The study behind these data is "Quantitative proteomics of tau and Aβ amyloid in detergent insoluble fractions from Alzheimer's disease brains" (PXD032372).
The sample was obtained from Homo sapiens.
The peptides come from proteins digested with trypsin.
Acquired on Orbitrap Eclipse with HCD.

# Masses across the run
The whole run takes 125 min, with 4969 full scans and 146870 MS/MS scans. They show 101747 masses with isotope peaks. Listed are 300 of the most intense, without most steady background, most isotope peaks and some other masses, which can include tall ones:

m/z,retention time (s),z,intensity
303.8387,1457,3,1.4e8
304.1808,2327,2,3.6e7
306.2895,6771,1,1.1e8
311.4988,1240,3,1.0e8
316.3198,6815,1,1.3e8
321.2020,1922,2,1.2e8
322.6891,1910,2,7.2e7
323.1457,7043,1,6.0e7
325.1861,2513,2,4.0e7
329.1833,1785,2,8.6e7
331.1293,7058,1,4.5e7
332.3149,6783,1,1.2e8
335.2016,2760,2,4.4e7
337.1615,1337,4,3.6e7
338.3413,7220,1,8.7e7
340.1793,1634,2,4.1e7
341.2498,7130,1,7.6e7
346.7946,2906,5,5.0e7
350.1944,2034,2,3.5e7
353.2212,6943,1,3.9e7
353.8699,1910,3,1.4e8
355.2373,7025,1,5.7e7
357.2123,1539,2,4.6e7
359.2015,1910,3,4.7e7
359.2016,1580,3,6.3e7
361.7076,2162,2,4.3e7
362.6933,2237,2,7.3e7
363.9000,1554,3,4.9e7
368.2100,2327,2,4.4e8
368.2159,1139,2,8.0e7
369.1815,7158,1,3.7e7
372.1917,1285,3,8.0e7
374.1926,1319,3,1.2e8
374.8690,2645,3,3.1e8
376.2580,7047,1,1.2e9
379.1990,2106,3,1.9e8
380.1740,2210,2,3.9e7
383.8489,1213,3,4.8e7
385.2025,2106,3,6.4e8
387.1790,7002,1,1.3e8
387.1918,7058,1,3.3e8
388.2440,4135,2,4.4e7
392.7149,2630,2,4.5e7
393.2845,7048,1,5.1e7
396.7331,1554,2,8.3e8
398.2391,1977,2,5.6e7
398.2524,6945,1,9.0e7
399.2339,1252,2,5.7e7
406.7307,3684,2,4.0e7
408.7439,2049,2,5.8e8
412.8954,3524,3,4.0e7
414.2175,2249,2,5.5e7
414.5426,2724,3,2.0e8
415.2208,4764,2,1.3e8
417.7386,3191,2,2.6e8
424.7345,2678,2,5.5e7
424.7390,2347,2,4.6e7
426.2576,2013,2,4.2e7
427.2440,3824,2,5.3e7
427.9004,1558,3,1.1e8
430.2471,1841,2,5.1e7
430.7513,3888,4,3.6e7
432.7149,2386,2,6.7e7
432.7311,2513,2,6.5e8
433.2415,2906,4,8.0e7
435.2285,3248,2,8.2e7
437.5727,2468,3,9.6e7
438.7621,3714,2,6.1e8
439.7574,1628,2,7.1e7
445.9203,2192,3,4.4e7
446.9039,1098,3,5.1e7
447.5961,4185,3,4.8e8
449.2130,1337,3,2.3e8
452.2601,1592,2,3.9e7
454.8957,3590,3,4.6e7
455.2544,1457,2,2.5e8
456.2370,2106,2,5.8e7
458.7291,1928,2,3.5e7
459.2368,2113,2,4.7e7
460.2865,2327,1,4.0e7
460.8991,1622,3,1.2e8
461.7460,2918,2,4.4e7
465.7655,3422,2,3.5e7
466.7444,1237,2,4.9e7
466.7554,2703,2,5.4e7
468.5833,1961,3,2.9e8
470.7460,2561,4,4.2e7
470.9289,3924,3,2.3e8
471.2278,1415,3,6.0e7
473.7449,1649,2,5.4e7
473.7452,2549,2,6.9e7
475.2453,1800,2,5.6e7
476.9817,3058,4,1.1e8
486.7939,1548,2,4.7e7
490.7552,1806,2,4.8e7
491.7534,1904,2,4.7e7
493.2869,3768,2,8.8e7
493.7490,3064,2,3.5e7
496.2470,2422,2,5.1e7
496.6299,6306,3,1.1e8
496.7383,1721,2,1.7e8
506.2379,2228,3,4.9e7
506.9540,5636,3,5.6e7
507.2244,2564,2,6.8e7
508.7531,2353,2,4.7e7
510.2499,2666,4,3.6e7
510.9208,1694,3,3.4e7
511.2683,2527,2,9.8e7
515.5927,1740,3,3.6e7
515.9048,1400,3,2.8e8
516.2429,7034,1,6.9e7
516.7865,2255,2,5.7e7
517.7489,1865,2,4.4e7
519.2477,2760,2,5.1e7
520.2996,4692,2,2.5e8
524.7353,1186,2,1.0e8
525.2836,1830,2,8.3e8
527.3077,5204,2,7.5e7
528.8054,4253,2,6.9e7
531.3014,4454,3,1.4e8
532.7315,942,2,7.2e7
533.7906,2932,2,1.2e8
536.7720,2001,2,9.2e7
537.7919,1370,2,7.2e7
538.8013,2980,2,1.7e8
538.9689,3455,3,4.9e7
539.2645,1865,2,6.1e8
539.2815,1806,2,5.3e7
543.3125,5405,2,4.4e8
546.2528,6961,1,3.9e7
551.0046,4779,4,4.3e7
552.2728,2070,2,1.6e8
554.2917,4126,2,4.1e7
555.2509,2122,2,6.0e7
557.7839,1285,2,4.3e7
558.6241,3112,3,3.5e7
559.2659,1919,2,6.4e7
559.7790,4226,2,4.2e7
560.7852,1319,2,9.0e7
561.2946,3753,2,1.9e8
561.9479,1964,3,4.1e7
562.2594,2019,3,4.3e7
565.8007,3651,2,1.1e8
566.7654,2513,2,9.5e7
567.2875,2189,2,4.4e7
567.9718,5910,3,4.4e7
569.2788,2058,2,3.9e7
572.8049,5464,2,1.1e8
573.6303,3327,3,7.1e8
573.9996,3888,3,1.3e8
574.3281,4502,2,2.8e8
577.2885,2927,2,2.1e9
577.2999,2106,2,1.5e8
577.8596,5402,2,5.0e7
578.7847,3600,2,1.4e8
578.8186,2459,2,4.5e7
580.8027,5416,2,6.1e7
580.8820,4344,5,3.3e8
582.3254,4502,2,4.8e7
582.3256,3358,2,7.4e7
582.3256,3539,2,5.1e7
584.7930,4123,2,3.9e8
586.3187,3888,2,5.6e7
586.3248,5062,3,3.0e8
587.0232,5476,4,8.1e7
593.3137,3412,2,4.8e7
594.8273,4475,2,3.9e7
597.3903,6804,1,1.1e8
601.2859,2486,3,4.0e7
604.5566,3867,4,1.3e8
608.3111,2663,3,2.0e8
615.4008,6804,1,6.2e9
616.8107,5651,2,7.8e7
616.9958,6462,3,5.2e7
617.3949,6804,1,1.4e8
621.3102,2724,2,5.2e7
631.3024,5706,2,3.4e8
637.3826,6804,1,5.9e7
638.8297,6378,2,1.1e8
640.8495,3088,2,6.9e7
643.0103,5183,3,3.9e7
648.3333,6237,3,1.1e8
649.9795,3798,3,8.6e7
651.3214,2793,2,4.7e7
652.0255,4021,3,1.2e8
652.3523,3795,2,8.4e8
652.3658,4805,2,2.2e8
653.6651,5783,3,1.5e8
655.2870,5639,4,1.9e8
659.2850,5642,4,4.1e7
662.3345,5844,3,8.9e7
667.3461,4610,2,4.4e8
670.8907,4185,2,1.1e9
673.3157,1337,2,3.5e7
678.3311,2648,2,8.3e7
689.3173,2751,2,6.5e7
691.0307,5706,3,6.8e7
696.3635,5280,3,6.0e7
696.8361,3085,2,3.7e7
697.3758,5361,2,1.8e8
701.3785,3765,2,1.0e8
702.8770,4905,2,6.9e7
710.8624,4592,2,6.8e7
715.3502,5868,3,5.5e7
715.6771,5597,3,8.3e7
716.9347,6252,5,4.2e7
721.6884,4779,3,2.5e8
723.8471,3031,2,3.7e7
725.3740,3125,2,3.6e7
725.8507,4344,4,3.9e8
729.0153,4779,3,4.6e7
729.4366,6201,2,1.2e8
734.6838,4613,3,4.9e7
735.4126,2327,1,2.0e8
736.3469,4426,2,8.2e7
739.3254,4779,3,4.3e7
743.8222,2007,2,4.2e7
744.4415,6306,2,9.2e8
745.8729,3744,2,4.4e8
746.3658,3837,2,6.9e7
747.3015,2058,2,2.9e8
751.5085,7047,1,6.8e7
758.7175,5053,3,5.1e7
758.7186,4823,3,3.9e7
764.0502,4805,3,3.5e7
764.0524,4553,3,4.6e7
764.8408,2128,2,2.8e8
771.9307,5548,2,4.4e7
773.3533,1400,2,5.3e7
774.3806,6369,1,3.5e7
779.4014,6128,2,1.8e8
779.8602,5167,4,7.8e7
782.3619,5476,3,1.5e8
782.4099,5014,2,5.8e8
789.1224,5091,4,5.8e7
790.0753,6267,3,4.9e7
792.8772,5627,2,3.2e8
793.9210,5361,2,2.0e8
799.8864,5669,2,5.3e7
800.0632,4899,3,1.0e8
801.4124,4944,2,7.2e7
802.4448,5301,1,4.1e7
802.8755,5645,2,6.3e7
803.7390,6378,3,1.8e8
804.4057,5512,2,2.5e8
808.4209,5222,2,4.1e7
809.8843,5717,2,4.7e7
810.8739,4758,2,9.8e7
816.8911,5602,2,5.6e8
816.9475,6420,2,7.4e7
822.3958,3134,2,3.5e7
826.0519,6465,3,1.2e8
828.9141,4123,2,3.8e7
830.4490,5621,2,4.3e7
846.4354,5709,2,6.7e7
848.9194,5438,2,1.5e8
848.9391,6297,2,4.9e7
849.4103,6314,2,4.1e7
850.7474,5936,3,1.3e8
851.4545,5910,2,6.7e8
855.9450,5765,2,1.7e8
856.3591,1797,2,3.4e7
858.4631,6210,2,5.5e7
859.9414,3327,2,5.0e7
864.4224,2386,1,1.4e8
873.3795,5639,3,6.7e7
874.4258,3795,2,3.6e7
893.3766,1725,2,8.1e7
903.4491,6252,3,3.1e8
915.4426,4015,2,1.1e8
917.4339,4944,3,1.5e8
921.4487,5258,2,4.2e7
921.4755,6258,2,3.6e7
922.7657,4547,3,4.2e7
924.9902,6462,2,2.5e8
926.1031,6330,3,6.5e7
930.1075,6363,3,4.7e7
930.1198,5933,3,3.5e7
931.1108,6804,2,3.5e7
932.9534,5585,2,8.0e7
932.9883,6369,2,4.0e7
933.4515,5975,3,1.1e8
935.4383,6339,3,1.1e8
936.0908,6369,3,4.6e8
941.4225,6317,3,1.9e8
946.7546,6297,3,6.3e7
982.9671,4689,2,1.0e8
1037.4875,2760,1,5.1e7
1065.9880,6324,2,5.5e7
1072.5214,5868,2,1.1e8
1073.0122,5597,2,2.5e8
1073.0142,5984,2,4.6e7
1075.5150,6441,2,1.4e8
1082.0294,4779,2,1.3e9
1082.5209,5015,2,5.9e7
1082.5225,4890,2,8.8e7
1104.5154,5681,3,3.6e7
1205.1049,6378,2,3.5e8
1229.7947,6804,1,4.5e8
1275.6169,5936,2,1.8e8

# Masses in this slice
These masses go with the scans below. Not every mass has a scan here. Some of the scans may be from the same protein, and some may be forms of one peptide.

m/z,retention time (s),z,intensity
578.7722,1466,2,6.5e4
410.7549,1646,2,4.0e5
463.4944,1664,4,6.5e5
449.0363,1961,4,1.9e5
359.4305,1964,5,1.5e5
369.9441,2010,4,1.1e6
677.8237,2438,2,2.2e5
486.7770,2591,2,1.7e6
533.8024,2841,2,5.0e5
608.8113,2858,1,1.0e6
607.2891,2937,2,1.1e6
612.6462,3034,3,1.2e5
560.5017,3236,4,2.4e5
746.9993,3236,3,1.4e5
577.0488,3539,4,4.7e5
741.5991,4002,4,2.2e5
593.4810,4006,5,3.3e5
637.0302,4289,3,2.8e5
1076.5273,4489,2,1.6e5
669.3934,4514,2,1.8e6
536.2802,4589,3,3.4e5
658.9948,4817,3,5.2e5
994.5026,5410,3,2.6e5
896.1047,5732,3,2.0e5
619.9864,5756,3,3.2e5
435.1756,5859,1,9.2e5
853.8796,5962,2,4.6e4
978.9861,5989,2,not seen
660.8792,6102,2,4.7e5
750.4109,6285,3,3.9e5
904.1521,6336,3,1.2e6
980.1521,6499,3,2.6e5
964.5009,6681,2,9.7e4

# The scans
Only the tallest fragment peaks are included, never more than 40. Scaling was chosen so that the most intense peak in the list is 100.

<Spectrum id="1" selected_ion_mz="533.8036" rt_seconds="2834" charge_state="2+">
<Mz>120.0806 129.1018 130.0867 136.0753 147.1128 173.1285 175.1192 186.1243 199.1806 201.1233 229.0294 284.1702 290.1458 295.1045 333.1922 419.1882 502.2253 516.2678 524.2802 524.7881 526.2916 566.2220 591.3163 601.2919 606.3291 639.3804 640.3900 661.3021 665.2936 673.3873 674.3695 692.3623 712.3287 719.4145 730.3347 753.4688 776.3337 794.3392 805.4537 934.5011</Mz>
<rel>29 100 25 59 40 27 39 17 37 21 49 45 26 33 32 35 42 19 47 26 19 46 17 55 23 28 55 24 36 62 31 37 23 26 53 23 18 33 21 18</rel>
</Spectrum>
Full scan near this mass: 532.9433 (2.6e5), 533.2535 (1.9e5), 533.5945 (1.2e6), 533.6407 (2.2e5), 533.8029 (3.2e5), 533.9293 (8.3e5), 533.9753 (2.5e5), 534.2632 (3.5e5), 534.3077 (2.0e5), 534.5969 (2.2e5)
Peptide: [Gln->pyro-Glu]-QRLPQLNSK - weak, 60%
Protein: Phytanoyl-CoA hydroxylase-interacting protein-like (PHYHIPL, Q96FC7), if the peptide is right
Ion assignments:
147.1128  y1+
606.3291  b5+
719.4145  b6+
129.1018  y1-H2O+
130.0867  y1-NH3+
524.7881  precursor-H2O++

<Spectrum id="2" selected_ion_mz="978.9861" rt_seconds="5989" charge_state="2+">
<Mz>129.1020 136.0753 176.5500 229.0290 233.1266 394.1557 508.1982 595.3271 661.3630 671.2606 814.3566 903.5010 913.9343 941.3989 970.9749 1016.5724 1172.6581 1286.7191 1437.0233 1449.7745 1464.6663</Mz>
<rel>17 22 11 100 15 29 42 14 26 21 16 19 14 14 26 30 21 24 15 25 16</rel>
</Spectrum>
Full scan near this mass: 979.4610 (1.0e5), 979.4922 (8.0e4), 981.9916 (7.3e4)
Peptide: C[Pyro-carbamidomethyl]LHNYNGVLEITSALNR - weak, 40%
Protein: Ras-specific guanine nucleotide-releasing factor 2 (RASGRF2, O14827), if the peptide is right
Ion assignments:
661.3630  y6+
903.5010  y8+
1016.5724  y9+
1172.6581  y11+
1286.7191  y12+
1449.7745  y13+
394.1557  b3+
508.1982  b4+
671.2606  b5+
941.3989  b8+
136.0753  imm Y

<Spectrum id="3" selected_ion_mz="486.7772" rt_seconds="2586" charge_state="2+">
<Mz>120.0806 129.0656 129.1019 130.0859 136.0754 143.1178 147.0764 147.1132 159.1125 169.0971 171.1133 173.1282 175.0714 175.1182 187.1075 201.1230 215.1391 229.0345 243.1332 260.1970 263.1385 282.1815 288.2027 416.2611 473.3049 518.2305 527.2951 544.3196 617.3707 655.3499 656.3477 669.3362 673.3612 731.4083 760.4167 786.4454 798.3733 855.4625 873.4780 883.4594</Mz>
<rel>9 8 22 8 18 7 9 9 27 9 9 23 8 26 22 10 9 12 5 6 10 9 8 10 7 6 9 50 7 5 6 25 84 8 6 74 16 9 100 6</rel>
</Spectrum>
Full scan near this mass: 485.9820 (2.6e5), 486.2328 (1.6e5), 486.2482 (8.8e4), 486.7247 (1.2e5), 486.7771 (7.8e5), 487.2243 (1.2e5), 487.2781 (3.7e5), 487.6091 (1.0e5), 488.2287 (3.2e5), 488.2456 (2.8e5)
Peptide: VSLEQQLR - very strong, 99%
Protein: Tyrosine-protein phosphatase non-receptor type 23 (PTPN23, Q9H3S7)
Ion assignments:
175.1182  y1+
288.2027  y2+
416.2611  y3+
544.3196  y4+
673.3612  y5+
786.4454  y6+
873.4780  y7+
187.1075  b2+
527.2951  y4-NH3+
655.3499  y5-H2O+
855.4625  y7-H2O+
169.0971  b2-H2O+
282.1815  b3-H2O+
159.1125  a2+
173.1282  int SL-CO
201.1230  int SL
215.1391  int LE-CO
243.1332  int LE

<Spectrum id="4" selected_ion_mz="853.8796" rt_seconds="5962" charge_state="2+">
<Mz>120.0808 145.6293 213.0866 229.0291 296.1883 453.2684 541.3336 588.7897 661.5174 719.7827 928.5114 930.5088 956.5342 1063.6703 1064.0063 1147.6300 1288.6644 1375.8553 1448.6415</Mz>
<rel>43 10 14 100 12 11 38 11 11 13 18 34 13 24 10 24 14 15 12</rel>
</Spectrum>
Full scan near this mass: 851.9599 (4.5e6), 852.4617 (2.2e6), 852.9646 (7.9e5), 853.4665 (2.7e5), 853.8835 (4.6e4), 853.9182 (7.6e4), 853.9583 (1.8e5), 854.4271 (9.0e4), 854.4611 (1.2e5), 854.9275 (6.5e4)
Peptide: unknown

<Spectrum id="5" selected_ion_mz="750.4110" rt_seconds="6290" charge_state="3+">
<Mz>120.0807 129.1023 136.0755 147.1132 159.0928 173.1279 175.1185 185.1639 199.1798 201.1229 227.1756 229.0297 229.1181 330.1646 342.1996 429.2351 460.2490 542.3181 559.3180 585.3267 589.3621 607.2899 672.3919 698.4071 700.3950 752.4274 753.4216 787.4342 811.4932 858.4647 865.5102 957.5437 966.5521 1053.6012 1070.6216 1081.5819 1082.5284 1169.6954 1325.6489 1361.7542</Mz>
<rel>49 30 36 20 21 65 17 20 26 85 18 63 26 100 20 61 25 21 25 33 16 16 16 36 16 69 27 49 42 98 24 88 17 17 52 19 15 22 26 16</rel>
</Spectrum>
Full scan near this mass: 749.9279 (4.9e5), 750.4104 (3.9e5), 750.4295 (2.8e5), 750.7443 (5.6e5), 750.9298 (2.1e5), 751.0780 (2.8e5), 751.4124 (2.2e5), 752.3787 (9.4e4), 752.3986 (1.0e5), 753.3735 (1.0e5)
Peptide: LLDKDLIIDEDTLYELSLK - very strong, 99%
Protein: Ras-specific guanine nucleotide-releasing factor 2 (RASGRF2, O14827)
Ion assignments:
147.1132  y1+
589.3621  y5+
752.4274  y6+
865.5102  y7+
966.5521  y8+
1081.5819  y9+
1325.6489  y11+
227.1756  b2+
342.1996  b3+
585.3267  b5+
698.4071  b6+
811.4932  b7+
129.1023  y1-H2O+
199.1798  a2+
330.1646  int DTL
136.0755  imm Y

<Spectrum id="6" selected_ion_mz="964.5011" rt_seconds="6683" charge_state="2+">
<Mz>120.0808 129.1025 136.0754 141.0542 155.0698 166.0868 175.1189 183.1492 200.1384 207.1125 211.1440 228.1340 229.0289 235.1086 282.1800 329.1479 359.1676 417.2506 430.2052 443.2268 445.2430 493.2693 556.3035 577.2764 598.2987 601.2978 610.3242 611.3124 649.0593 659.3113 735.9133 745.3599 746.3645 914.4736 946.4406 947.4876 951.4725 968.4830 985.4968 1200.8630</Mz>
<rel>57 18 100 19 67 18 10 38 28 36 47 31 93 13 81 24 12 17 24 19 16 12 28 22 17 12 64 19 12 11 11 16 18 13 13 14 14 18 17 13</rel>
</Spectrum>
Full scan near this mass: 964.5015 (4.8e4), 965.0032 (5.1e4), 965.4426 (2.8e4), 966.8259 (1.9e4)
Peptide: NLSQLPNFAFSVPLAYF - very strong, 99%
Protein: Ribosome quality control complex subunit TCF25 (TCF25, Q9BQ70)
Ion assignments:
166.0868  y1+
329.1479  y2+
610.3242  y5+
228.1340  b2+
443.2268  b4+
556.3035  b5+
914.4736  b8+
985.4968  b9+
968.4830  b9-NH3+
200.1384  a2+
282.1800  int PLA
430.2052  int PNFA
445.2430  int PLAY
577.2764  int PNFAF
120.0808  imm F
136.0754  imm Y

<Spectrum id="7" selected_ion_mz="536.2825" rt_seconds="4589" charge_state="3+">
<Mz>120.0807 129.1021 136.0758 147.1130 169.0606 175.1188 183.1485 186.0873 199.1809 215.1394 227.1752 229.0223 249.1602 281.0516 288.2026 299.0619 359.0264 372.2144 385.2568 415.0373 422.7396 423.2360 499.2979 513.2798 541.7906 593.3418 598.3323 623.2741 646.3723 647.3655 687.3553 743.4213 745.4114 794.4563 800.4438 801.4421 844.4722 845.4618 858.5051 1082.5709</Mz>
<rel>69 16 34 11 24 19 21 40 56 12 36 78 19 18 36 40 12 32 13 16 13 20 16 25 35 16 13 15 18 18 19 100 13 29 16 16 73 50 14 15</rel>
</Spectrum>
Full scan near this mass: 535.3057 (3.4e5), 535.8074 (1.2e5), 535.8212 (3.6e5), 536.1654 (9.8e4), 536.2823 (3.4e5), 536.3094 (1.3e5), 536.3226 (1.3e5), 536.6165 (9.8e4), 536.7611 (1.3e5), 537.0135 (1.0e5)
Peptide: GQEPLGPGALHFDLR - very strong, 99%
Protein: Ribosome quality control complex subunit TCF25 (TCF25, Q9BQ70)
Ion assignments:
175.1188  y1+
288.2026  y2+
687.3553  y5+
800.4438  y6+
513.2798  y9++
1082.5709  y10+
541.7906  y10++
598.3323  y11++
186.0873  b2+
169.0606  b2-NH3+
120.0807  imm F
801.4421  y6+ 13C

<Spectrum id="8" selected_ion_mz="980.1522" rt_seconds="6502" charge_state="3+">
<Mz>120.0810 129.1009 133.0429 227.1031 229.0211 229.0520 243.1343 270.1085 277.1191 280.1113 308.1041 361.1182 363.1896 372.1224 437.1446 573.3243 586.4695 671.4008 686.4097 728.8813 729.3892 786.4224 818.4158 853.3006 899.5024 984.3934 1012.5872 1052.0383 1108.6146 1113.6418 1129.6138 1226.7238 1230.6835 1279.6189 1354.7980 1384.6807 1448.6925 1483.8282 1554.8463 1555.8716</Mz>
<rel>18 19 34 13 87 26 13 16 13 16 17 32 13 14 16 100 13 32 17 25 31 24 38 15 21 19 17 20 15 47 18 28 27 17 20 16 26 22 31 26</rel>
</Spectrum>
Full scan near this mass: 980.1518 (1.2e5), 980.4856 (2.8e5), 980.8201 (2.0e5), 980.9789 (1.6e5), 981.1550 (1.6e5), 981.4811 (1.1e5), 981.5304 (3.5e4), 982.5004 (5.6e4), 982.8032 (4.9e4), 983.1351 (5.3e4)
Peptide: AEC[Carbamidomethyl]FESLSAM[Oxidation]ELAEQITLLDHVIFR - strong, 90%
Protein: Ras-specific guanine nucleotide-releasing factor 2 (RASGRF2, O14827)
Ion assignments:
671.4008  y5+
786.4224  y6+
899.5024  y7+
1012.5872  y8+
1113.6418  y9+
1226.7238  y10+
1354.7980  y11+
1483.8282  y12+
1554.8463  y13+
361.1182  b3+
120.0810  imm F
133.0429  imm C(cam)

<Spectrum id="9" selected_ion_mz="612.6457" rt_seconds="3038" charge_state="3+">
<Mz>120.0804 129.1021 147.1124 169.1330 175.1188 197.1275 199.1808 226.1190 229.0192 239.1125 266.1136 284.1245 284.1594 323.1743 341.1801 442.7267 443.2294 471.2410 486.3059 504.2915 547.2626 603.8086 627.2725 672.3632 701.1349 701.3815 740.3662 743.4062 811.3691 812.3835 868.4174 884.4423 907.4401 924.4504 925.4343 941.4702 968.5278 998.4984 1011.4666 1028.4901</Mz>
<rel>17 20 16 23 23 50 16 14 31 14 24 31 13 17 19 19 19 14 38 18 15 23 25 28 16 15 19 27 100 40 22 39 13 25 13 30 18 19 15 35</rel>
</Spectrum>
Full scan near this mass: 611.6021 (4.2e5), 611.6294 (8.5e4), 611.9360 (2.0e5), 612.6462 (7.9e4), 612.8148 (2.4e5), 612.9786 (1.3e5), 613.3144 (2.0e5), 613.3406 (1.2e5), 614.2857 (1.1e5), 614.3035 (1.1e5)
Peptide: REEPDLQPQLASEAPR - strong, 90%
Protein: Striated muscle preferentially expressed protein kinase (SPEG, Q15772)
Ion assignments:
175.1188  y1+
743.4062  y7+
627.2725  b5+
740.3662  b6+
868.4174  b7+
547.2626  b9++
603.8086  b10++

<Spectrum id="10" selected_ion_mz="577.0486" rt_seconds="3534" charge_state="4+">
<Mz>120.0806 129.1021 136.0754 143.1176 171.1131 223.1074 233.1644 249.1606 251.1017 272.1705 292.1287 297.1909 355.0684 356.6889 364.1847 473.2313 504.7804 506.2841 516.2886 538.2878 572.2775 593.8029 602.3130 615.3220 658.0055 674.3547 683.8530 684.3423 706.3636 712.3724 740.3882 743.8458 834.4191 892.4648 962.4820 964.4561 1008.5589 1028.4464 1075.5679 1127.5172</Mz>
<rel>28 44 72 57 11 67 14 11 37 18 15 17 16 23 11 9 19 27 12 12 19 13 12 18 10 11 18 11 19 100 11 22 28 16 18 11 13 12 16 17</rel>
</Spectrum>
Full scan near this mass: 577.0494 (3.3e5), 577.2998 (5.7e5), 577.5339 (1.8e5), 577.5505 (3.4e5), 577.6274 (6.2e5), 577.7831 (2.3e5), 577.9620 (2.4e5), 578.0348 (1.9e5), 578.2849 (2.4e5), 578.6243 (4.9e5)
Peptide: GLYDGPVHEVMVPAKPGSGAPAR - weak, 60%
Protein: Dihydropyrimidinase-related protein 4 (DPYSL4, O14531), if the peptide is right
Ion assignments:
615.3220  y7+
712.3724  y8+
356.6889  y8++
1008.5589  y11+
504.7804  y11++
658.0055  y20+++
171.1131  b2+
684.3423  b7-H2O+
143.1176  a2+
297.1909  int PAK
136.0754  imm Y
Probable second peptide in the scan: SYLYQLQQEAPHPR [z=3] - b2+ 251.1017, y2+ 272.1705, b3+ 364.1847, y4+ 506.2841, y6+ 706.3636, y7+ 834.4191, y8+ 962.4820, y9+ 1075.5679

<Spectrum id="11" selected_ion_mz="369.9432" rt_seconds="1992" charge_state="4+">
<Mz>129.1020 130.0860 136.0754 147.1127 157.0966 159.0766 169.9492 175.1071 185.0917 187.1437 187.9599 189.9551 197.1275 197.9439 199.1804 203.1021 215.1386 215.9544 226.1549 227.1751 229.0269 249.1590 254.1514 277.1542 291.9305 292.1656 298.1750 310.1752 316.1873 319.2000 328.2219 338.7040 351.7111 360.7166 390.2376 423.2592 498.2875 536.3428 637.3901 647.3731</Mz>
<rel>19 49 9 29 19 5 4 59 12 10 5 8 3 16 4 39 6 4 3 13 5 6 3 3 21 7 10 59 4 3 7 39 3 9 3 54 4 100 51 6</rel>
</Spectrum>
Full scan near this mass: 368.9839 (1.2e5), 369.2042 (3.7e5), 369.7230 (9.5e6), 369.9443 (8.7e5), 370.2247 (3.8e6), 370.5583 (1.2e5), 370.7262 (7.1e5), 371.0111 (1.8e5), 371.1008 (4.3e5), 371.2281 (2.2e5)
Peptide: VQGDYFETLLYK at M+1 - strong, 90%
Protein: Protein FAM91A1 (FAM91A1, Q658Y4)
Ion assignments:
147.1127  y1+
310.1752  y2+
423.2592  y3+
536.3428  y4+
637.3901  y5+
319.2000  y5++
129.1020  y1-H2O+
130.0860  y1-NH3+
292.1656  y2-H2O+
187.1437  int TL-CO
197.1275  int TL-H2O
199.1804  int LL-CO
215.1386  int TL
227.1751  int LL
249.1590  int LY-CO
277.1542  int LY
328.2219  int TLL
390.2376  int LLY
136.0754  imm Y

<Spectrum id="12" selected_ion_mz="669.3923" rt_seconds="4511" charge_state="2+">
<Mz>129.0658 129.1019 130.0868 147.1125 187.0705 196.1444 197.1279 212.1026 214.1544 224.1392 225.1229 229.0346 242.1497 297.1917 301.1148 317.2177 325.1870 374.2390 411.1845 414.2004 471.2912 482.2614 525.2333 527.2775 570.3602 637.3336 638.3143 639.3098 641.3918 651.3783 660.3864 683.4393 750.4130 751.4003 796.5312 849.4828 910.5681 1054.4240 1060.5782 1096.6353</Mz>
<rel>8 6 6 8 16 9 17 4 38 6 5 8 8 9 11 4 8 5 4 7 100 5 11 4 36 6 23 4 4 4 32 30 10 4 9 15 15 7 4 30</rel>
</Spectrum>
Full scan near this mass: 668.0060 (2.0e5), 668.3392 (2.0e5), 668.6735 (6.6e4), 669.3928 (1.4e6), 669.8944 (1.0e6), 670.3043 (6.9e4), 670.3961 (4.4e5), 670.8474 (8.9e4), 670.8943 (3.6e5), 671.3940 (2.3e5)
Peptide: QIGENLIVPGGIK - very strong, 99%
Protein: Dihydropyrimidinase-related protein 4 (DPYSL4, O14531)
Ion assignments:
147.1125  y1+
317.2177  y3+
374.2390  y4+
471.2912  y5+
570.3602  y6+
683.4393  y7+
796.5312  y8+
910.5681  y9+
1096.6353  y11+
242.1497  b2+
129.1019  y1-H2O+
130.0868  y1-NH3+
224.1392  b2-H2O+
225.1229  b2-NH3+
411.1845  b4-NH3+
525.2333  b5-NH3+
637.3336  b6-H2O+
638.3143  b6-NH3+
750.4130  b7-H2O+
751.4003  b7-NH3+
849.4828  b8-H2O+
1060.5782  b11-H2O+
214.1544  a2+
660.3864  precursor-H2O++
187.0705  int GE
197.1279  int VP
212.1026  int PGG
301.1148  int GEN
325.1870  int PGGI
414.2004  int IGEN

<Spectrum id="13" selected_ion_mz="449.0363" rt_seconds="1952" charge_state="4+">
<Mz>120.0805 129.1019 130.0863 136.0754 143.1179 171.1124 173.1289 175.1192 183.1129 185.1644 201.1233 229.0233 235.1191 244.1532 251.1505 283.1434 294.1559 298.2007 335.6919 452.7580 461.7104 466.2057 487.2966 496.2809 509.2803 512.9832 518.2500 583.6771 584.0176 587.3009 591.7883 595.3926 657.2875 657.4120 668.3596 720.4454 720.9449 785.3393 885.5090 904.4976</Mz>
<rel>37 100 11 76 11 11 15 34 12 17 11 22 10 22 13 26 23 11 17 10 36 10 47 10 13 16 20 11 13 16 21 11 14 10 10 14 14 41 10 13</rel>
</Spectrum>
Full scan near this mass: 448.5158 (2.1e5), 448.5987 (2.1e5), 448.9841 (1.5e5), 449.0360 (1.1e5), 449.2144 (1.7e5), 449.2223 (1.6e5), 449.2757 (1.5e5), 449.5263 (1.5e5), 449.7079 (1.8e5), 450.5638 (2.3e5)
Peptide: KKPPPRPTAPKPLLPR - strong, 90%
Protein: Tyrosine-protein phosphatase non-receptor type 23 (PTPN23, Q9H3S7)
Ion assignments:
175.1192  y1+
595.3926  y5+
298.2007  y5++
720.4454  y13++
512.9832  y14+++
129.1019  b2++
487.2966  b9++
720.9449  y13++ 13C

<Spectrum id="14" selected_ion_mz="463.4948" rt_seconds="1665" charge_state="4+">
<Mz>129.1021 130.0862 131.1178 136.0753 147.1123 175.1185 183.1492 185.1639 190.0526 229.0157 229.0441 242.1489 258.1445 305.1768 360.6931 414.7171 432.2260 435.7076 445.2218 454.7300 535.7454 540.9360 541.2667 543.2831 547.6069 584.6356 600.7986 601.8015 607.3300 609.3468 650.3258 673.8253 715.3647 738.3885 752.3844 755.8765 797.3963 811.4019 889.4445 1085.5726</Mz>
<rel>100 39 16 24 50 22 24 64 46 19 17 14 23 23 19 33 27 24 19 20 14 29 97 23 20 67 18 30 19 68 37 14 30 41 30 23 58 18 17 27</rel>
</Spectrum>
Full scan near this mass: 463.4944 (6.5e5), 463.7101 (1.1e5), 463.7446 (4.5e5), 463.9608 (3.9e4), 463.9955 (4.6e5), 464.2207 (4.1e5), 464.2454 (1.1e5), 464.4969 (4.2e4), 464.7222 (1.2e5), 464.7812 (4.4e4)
Peptide: VLQC[Carbamidomethyl]HKPVHAEYLEK - very strong, 99%
Protein: Diphosphoinositol polyphosphate phosphohydrolase 2 (NUDT4, Q9NZJ9) (or a close relative)
Ion assignments:
147.1123  y1+
752.3844  y6+
889.4445  y7+
445.2218  y7++
1085.5726  y9+
543.2831  y9++
607.3300  y10++
755.8765  y12++
584.6356  y14+++
432.2260  b7++
650.3258  b11++
129.1021  y1-H2O+
130.0862  y1-NH3+
258.1445  y2-H2O+
811.4019  y13-NH3++
185.1639  a2+
136.0753  imm Y

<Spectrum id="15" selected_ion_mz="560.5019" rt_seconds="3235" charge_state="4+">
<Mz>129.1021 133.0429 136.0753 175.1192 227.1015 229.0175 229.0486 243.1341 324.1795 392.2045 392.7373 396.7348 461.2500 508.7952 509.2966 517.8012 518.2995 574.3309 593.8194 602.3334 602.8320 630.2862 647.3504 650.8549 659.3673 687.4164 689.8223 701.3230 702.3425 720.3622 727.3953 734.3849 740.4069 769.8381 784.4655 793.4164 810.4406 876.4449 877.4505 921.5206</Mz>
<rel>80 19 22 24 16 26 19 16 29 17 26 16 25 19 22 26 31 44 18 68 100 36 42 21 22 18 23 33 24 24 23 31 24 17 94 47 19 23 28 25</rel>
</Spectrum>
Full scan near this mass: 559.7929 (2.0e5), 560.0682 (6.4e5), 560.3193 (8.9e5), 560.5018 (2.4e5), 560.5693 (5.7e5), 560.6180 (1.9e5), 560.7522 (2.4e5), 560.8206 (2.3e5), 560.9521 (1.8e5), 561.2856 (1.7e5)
Peptide: ERADSAAC[Carbamidomethyl]C[Carbamidomethyl]DYSLHVDITR - strong, 90%
Protein: Dihydropyrimidinase-related protein 4 (DPYSL4, O14531)
Ion assignments:
175.1192  y1+
740.4069  y6+
689.8223  y11++
769.8381  y12++
630.2862  b6+
701.3230  b7+
133.0429  imm C(cam)
136.0753  imm Y

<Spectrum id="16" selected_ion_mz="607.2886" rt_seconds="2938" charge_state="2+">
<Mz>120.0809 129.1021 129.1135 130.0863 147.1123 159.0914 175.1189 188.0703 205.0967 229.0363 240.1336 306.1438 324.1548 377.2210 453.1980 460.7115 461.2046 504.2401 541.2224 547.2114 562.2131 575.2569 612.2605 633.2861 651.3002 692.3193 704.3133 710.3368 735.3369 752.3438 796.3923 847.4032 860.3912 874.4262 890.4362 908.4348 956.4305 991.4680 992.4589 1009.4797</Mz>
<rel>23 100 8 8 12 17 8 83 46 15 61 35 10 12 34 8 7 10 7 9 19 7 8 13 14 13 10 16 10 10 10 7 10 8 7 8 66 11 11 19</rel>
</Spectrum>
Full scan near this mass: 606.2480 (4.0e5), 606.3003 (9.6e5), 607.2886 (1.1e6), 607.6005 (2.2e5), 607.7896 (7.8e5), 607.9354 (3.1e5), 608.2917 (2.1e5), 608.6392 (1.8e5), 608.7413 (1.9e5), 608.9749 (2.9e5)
Peptide: EKPPEEPTTW - very strong, 99%
Protein: WD repeat domain phosphoinositide-interacting protein 2 (WIPI2, Q9Y4P8)
Ion assignments:
205.0967  y1+
306.1438  y2+
504.2401  y4+
633.2861  y5+
956.4305  y8+
710.3368  b6+
908.4348  b8+
1009.4797  b9+
240.1336  b2-H2O+
692.3193  b6-H2O+
991.4680  b9-H2O+
992.4589  b9-NH3+
324.1548  int PPE
453.1980  int PPEE
651.3002  int PPEEPT
159.0914  imm W

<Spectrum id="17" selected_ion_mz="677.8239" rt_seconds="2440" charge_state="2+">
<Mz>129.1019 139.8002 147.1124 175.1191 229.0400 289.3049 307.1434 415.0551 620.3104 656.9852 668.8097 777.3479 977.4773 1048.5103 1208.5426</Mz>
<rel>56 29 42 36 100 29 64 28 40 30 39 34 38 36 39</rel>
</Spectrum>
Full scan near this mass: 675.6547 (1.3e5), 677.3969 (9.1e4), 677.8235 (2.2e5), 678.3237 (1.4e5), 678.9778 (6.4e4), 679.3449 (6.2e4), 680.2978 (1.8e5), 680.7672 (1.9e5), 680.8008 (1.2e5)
Peptide: DRTQEFLSAC[Carbamidomethyl]K - very strong, 99%
Protein: Syntaxin-5 (STX5, Q13190)
Ion assignments:
147.1124  y1+
307.1434  y2+
620.3104  y10++
777.3479  b6+
977.4773  b8+
1048.5103  b9+
1208.5426  b10+
129.1019  y1-H2O+
668.8097  precursor-H2O++

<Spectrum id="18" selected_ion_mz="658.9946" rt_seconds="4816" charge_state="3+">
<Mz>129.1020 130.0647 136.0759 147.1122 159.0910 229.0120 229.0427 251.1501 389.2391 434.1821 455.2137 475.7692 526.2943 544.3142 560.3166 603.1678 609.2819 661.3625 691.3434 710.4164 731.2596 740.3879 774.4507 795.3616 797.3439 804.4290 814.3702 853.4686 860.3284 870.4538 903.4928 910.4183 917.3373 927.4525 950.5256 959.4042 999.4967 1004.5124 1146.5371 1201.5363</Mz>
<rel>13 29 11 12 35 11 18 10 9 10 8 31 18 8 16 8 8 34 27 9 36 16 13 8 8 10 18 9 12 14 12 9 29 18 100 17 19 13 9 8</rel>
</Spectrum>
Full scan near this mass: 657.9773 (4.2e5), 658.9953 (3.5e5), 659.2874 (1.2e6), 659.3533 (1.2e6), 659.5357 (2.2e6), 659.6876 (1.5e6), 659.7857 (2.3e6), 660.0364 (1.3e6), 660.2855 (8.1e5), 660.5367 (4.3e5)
Peptide: C[Carbamidomethyl]LHNYN[Deamidated]GVLEITSALNR - moderate, 75%; else C[Carbamidomethyl]LHN[Deamidated]YNGVLEITSALNR - very weak, 10%
Positional isomers that this scan does not fully resolve.
Protein: Ras-specific guanine nucleotide-releasing factor 2 (RASGRF2, O14827)
Ion assignments (best match):
560.3166  y5+
661.3625  y6+
774.4507  y7+
903.4928  y8+
860.3284  b7+
959.4042  b8+
1201.5363  b10+
136.0759  imm Y

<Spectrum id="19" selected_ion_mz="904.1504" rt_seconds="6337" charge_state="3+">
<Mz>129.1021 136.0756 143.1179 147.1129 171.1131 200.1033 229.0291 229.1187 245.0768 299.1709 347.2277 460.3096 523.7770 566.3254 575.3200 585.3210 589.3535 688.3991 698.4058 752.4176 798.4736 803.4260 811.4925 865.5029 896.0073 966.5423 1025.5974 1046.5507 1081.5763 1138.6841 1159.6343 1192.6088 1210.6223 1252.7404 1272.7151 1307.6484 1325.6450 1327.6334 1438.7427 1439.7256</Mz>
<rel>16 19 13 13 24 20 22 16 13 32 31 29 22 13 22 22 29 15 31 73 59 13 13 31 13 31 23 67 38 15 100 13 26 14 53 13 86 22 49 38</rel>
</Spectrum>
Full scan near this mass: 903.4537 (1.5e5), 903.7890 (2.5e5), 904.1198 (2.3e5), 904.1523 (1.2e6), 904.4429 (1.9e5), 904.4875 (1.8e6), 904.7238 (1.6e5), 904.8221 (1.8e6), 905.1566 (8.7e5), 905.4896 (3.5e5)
Against scan 5, the neutral mass is about 461.22 Da heavier. Shared peaks include scan 5's y1+, y5+, y6+, y7+, y8+, y9+ and y11+. Shifted by that mass: that scan's b2+ to 688.3991 (b6+ here), b3+ to 803.4260 (b7+ here), b5+ to 1046.5507 (b9+ here), b6+ to 1159.6343 (b10+ here), b7+ to 1272.7151 (b11+ here).
Peptide: VAQYLLDKDLIIDEDTLYELSLK - very strong, 99%
Protein: Ras-specific guanine nucleotide-releasing factor 2 (RASGRF2, O14827)
Ion assignments:
147.1129  y1+
347.2277  y3+
460.3096  y4+
589.3535  y5+
752.4176  y6+
865.5029  y7+
966.5423  y8+
1081.5763  y9+
1210.6223  y10+
1325.6450  y11+
1438.7427  y12+
171.1131  b2+
299.1709  b3+
575.3200  b5+
688.3991  b6+
803.4260  b7+
1046.5507  b9+
523.7770  b9++
1159.6343  b10+
1272.7151  b11+
129.1021  y1-H2O+
1192.6088  y10-H2O+
1307.6484  y11-H2O+
143.1179  a2+
200.1033  int AQ
229.1187  int LD
245.0768  int DE
136.0756  imm Y

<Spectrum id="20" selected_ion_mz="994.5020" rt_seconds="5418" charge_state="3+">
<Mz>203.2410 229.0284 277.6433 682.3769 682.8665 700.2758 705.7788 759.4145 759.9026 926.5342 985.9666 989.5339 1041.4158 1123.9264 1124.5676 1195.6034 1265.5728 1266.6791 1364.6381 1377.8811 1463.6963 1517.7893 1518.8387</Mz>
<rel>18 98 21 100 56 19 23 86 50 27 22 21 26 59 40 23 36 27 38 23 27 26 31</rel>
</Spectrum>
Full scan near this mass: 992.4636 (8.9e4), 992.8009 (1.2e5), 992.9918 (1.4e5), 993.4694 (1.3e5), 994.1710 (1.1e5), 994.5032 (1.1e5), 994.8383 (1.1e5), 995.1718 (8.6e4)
Peptide: AAC[Carbamidomethyl]YAHLYVTDVVPGPPDGAPQVVAVTGR at M+1 - weak, 60%
Protein: Striated muscle preferentially expressed protein kinase (SPEG, Q15772), if the peptide is right
Ion assignments:
926.5342  y9+
1266.6791  y13+
682.3769  y14++
1517.7893  y16+
759.4145  y16++
1265.5728  b11+
1364.6381  b12+
1463.6963  b13+

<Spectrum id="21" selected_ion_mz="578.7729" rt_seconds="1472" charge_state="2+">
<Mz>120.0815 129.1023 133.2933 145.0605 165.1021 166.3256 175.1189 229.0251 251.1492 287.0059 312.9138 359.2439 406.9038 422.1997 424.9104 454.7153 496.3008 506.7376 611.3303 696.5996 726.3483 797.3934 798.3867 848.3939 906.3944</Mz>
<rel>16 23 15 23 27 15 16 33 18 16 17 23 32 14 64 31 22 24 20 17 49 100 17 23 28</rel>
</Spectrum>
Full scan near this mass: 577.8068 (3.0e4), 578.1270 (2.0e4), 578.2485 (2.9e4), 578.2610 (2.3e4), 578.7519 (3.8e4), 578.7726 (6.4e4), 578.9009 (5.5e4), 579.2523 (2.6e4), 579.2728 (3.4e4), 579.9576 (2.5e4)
Peptide: SGSQADDHIAR - strong, 90%
Protein: Dihydropyrimidinase-related protein 4 (DPYSL4, O14531)
Ion assignments:
175.1189  y1+
359.2439  y3+
496.3008  y4+
611.3303  y5+
726.3483  y6+
797.3934  y7+
506.7376  y9++
145.0605  b2+
454.7153  y8-NH3++
251.1492  int HI

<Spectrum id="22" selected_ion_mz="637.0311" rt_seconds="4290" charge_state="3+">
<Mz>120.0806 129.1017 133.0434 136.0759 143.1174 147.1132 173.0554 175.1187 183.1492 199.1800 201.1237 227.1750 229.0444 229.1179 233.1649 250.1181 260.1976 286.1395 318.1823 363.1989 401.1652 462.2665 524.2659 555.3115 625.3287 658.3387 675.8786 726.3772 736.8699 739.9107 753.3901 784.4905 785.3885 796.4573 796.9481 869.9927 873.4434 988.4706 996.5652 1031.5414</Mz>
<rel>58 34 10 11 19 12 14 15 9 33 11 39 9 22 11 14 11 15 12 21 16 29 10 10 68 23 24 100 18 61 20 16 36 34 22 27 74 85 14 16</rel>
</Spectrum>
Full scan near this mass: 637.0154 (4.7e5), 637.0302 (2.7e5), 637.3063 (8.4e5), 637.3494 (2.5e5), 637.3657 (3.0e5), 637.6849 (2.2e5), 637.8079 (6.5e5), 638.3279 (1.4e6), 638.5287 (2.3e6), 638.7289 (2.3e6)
Peptide: GLFIQQLRPTQNLQPR - strong, 90%
Protein: Death-associated protein kinase 1 (DAPK1, P53355)
Ion assignments:
175.1187  y1+
555.3115  y9++
675.8786  y11++
739.9107  y12++
796.4573  y13++
869.9927  y14++
318.1823  b3+
143.1174  a2+
120.0806  imm F
Probable second peptide in the scan: GDLDFTYVTSR [z=2] - b2+ 173.0554, b3+ 286.1395, y3+ 363.1989, b4+ 401.1652, y4+ 462.2665, y5+ 625.3287, y6+ 726.3772, y7+ 873.4434, y8+ 988.4706

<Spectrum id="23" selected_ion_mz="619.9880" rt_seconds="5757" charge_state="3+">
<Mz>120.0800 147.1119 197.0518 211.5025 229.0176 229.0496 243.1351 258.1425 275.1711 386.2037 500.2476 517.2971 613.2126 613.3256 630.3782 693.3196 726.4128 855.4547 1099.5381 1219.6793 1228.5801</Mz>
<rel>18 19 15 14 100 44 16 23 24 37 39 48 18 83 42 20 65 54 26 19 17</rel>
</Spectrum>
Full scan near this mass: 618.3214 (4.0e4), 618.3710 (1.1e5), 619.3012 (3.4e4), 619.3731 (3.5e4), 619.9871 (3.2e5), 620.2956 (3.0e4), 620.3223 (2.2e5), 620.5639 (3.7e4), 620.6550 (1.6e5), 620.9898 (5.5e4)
Peptide: DIRDLLEEDELLEQK - very strong, 99%
Protein: Tyrosine-protein phosphatase non-receptor type 23 (PTPN23, Q9H3S7)
Ion assignments:
147.1119  y1+
275.1711  y2+
517.2971  y4+
630.3782  y5+
500.2476  b4+
613.3256  b5+
726.4128  b6+
855.4547  b7+
1099.5381  b9+
1228.5801  b10+
258.1425  y2-NH3+
386.2037  y3-H2O+
243.1351  int LE

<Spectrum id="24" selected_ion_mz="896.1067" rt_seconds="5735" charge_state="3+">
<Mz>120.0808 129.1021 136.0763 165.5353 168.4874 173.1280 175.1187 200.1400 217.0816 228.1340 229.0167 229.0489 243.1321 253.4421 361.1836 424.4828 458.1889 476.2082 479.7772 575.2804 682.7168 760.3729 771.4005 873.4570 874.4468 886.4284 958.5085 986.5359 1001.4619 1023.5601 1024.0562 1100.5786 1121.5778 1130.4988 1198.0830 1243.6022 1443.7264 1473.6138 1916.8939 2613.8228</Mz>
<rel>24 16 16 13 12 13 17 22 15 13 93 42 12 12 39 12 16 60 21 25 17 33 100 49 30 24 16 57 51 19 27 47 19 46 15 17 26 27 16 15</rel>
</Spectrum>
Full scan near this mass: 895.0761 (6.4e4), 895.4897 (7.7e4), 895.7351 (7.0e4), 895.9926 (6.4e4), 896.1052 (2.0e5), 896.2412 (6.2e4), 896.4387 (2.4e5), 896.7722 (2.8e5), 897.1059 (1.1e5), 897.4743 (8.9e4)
Peptide: VNNRFELINIDDLEDDPVVN[Deamidated]GER - strong, 90%
Protein: Ribosome quality control complex subunit TCF25 (TCF25, Q9BQ70)
Ion assignments:
175.1187  y1+
361.1836  y3+
476.2082  y4+
575.2804  y5+
771.4005  y7+
886.4284  y8+
1001.4619  y9+
1130.4988  y10+
760.3729  b6+
873.4570  b7+
986.5359  b8+
1100.5786  b9+
1443.7264  b12+
200.1400  int IN-CO
228.1340  int IN
243.1321  int EL
458.1889  int NIDD
120.0808  imm F

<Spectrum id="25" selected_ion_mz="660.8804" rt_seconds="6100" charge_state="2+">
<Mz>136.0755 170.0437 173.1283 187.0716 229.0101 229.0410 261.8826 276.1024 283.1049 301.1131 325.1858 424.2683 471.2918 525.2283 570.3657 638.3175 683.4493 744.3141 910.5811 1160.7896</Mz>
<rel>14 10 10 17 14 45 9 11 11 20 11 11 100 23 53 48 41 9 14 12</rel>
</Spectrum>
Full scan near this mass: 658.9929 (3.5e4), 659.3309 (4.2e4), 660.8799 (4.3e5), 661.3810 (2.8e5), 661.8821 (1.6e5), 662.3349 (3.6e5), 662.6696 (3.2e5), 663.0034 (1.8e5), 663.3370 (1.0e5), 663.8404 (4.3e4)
Compared with scan 12, the neutral mass is about 17.02 Da lighter. Recurring here: scan 12's y5+, y6+, y7+ and y9+.
Peptide: [Gln->pyro-Glu]-QIGENLIVPGGIK - strong, 90%
Protein: Dihydropyrimidinase-related protein 4 (DPYSL4, O14531)
Ion assignments:
471.2918  y5+
570.3657  y6+
683.4493  y7+
910.5811  y9+
525.2283  b5+
638.3175  b6+
187.0716  int GE

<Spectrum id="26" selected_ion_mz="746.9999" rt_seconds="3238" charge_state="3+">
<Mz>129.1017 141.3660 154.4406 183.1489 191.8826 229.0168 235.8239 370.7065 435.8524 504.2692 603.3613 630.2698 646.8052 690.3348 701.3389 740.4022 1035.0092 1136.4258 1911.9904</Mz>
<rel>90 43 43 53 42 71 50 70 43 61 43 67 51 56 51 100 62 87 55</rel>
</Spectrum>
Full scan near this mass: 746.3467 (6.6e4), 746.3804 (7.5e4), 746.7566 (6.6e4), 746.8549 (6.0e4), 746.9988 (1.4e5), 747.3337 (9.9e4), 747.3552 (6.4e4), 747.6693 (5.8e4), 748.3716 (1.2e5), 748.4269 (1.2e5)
Peptide: ERADSAAC[Carbamidomethyl]C[Carbamidomethyl]DYSLHVDITR - weak, 60%
Protein: Dihydropyrimidinase-related protein 4 (DPYSL4, O14531), if the peptide is right
Ion assignments:
504.2692  y4+
740.4022  y6+
370.7065  y6++
1136.4258  b10+

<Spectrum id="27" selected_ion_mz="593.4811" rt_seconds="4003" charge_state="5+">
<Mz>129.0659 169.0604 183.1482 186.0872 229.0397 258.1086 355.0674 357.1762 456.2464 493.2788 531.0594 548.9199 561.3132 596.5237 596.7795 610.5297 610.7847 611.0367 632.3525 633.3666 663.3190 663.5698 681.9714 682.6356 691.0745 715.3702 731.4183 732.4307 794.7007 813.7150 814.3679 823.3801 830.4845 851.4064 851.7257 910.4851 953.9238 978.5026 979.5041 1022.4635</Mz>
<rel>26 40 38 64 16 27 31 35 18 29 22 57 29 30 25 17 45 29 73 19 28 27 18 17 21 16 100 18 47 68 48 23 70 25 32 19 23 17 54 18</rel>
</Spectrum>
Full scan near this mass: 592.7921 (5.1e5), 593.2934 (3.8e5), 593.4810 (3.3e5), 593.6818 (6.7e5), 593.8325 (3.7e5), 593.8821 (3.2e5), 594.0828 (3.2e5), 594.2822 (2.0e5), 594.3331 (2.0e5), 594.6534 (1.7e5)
Peptide: GQEPLGPGALHFDLRDDDDAEEEGPKR - strong, 90%
Protein: Ribosome quality control complex subunit TCF25 (TCF25, Q9BQ70)
Ion assignments:
715.3702  y6+
548.9199  y14+++
953.9238  y16++
1022.4635  y17++
681.9714  y17+++
794.7007  y21+++
813.7150  y22+++
851.4064  y23+++
186.0872  b2+
814.3679  y14-NH3++
169.0604  b2-NH3+
493.2788  int PLGPGA
Probable second peptide in the scan: AGEVVVAFPAAR [z=2] - b2+ 129.0659, b3+ 258.1086, b4+ 357.1762, b5+ 456.2464, y5+ 561.3132, y6+ 632.3525, y7+ 731.4183, y8+ 830.4845

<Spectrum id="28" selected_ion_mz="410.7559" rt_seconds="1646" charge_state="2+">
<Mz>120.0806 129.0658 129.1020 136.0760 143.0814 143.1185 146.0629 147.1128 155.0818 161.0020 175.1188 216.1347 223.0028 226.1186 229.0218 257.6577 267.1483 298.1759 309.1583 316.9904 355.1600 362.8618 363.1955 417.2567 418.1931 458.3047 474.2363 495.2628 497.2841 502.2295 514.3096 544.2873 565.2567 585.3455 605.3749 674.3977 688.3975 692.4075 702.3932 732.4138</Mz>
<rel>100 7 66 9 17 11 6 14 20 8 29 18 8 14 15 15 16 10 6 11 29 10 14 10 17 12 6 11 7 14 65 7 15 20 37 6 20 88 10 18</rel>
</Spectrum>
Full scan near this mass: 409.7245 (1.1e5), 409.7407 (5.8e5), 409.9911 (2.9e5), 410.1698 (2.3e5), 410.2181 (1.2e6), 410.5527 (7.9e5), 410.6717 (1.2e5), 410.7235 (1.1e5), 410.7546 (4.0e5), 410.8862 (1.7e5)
Peptide: KSFLVAR - strong, 95%
Protein: Tyrosine-protein phosphatase non-receptor type 23 (PTPN23, Q9H3S7)
Ion assignments:
175.1188  y1+
458.3047  y4+
605.3749  y5+
692.4075  y6+
216.1347  b2+
363.1955  b3+
674.3977  y6-H2O+
120.0806  imm F
Probable second peptide in the scan: AAPGAEFAPNKR [z=3] - b2+ 143.0814, y3+ 417.2567, y4+ 514.3096, y5+ 585.3455, y6+ 732.4138

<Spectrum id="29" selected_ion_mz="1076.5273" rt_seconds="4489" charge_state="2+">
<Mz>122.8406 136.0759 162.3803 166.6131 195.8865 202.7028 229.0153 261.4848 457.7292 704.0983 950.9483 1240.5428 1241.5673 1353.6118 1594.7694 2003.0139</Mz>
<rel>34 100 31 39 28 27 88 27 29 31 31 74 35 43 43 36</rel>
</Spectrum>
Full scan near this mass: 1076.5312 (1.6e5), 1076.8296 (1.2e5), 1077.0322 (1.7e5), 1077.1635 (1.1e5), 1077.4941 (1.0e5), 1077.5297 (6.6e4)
Peptide: TSQQLQLIDEQDSYIQSR - weak, 60%
Protein: Syntaxin-5 (STX5, Q13190), if the peptide is right
Ion assignments:
1240.5428  y10+
1353.6118  y11+
1594.7694  y13+
136.0759  imm Y

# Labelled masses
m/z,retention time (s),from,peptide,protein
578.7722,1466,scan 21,SGSQADDHIAR,DPYSL4
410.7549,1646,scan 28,KSFLVAR,PTPN23
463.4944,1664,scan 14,VLQC[Carbamidomethyl]HKPVHAEYLEK,NUDT4 (or a close relative)
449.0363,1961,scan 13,KKPPPRPTAPKPLLPR,PTPN23
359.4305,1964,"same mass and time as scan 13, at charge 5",KKPPPRPTAPKPLLPR,PTPN23
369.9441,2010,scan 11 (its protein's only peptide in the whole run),VQGDYFETLLYK at M+1,FAM91A1 (rests on one peptide)
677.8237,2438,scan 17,DRTQEFLSAC[Carbamidomethyl]K,STX5
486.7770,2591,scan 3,VSLEQQLR,PTPN23
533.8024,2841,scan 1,[Gln->pyro-Glu]-QRLPQLNSK (uncertain),"PHYHIPL, if the peptide is right"
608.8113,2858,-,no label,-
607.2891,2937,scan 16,EKPPEEPTTW,WIPI2
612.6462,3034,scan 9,REEPDLQPQLASEAPR,SPEG
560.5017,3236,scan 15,ERADSAAC[Carbamidomethyl]C[Carbamidomethyl]DYSLHVDITR,DPYSL4
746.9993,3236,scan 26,ERADSAAC[Carbamidomethyl]C[Carbamidomethyl]DYSLHVDITR (uncertain),"DPYSL4, if the peptide is right"
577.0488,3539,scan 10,GLYDGPVHEVMVPAKPGSGAPAR (uncertain),"DPYSL4, if the peptide is right"
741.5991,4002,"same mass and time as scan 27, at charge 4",GQEPLGPGALHFDLRDDDDAEEEGPKR,TCF25
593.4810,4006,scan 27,GQEPLGPGALHFDLRDDDDAEEEGPKR,TCF25
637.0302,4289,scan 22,GLFIQQLRPTQNLQPR,DAPK1
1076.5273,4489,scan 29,TSQQLQLIDEQDSYIQSR (uncertain),"STX5, if the peptide is right"
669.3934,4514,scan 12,QIGENLIVPGGIK,DPYSL4
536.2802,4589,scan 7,GQEPLGPGALHFDLR,TCF25
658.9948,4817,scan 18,C[Carbamidomethyl]LHNYN[Deamidated]GVLEITSALNR (site uncertain),RASGRF2
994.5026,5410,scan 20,AAC[Carbamidomethyl]YAHLYVTDVVPGPPDGAPQVVAVTGR at M+1 (uncertain),"SPEG, if the peptide is right"
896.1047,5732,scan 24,VNNRFELINIDDLEDDPVVN[Deamidated]GER,TCF25
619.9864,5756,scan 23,DIRDLLEEDELLEQK,PTPN23
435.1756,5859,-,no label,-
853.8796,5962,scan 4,no label,-
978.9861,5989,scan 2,C[Pyro-carbamidomethyl]LHNYNGVLEITSALNR (only a guess),"RASGRF2, if the peptide is right"
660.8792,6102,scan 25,[Gln->pyro-Glu]-QIGENLIVPGGIK,DPYSL4
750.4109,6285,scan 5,LLDKDLIIDEDTLYELSLK,RASGRF2
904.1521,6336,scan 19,VAQYLLDKDLIIDEDTLYELSLK,RASGRF2
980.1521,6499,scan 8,AEC[Carbamidomethyl]FESLSAM[Oxidation]ELAEQITLLDHVIFR,RASGRF2
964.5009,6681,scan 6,NLSQLPNFAFSVPLAYF,TCF25

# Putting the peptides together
- Scans 3, 13, 23 and 28: 4 peptides of Tyrosine-protein phosphatase non-receptor type 23 (PTPN23, Q9H3S7). These scans cover residues 199-205, 458-472, 571-578 and 714-729 of its 1636 residues.
- Scans 5, 8, 18 and 19: 4 peptides of Ras-specific guanine nucleotide-releasing factor 2 (RASGRF2, O14827). These scans cover residues 995-1019, 1086-1102 and 1208-1230 of its 1237 residues. Scan 2 may belong here too.
- Scans 6, 7, 24 and 27: 4 peptides of Ribosome quality control complex subunit TCF25 (TCF25, Q9BQ70). These scans cover residues 15-41, 58-80 and 411-427 of its 676 residues.
- Scans 12, 15, 21 and 25: 3 peptides of Dihydropyrimidinase-related protein 4 (DPYSL4, O14531). These scans cover residues 44-56, 125-143 and 542-552 of its 572 residues. Scans 10 and 26 may belong here too.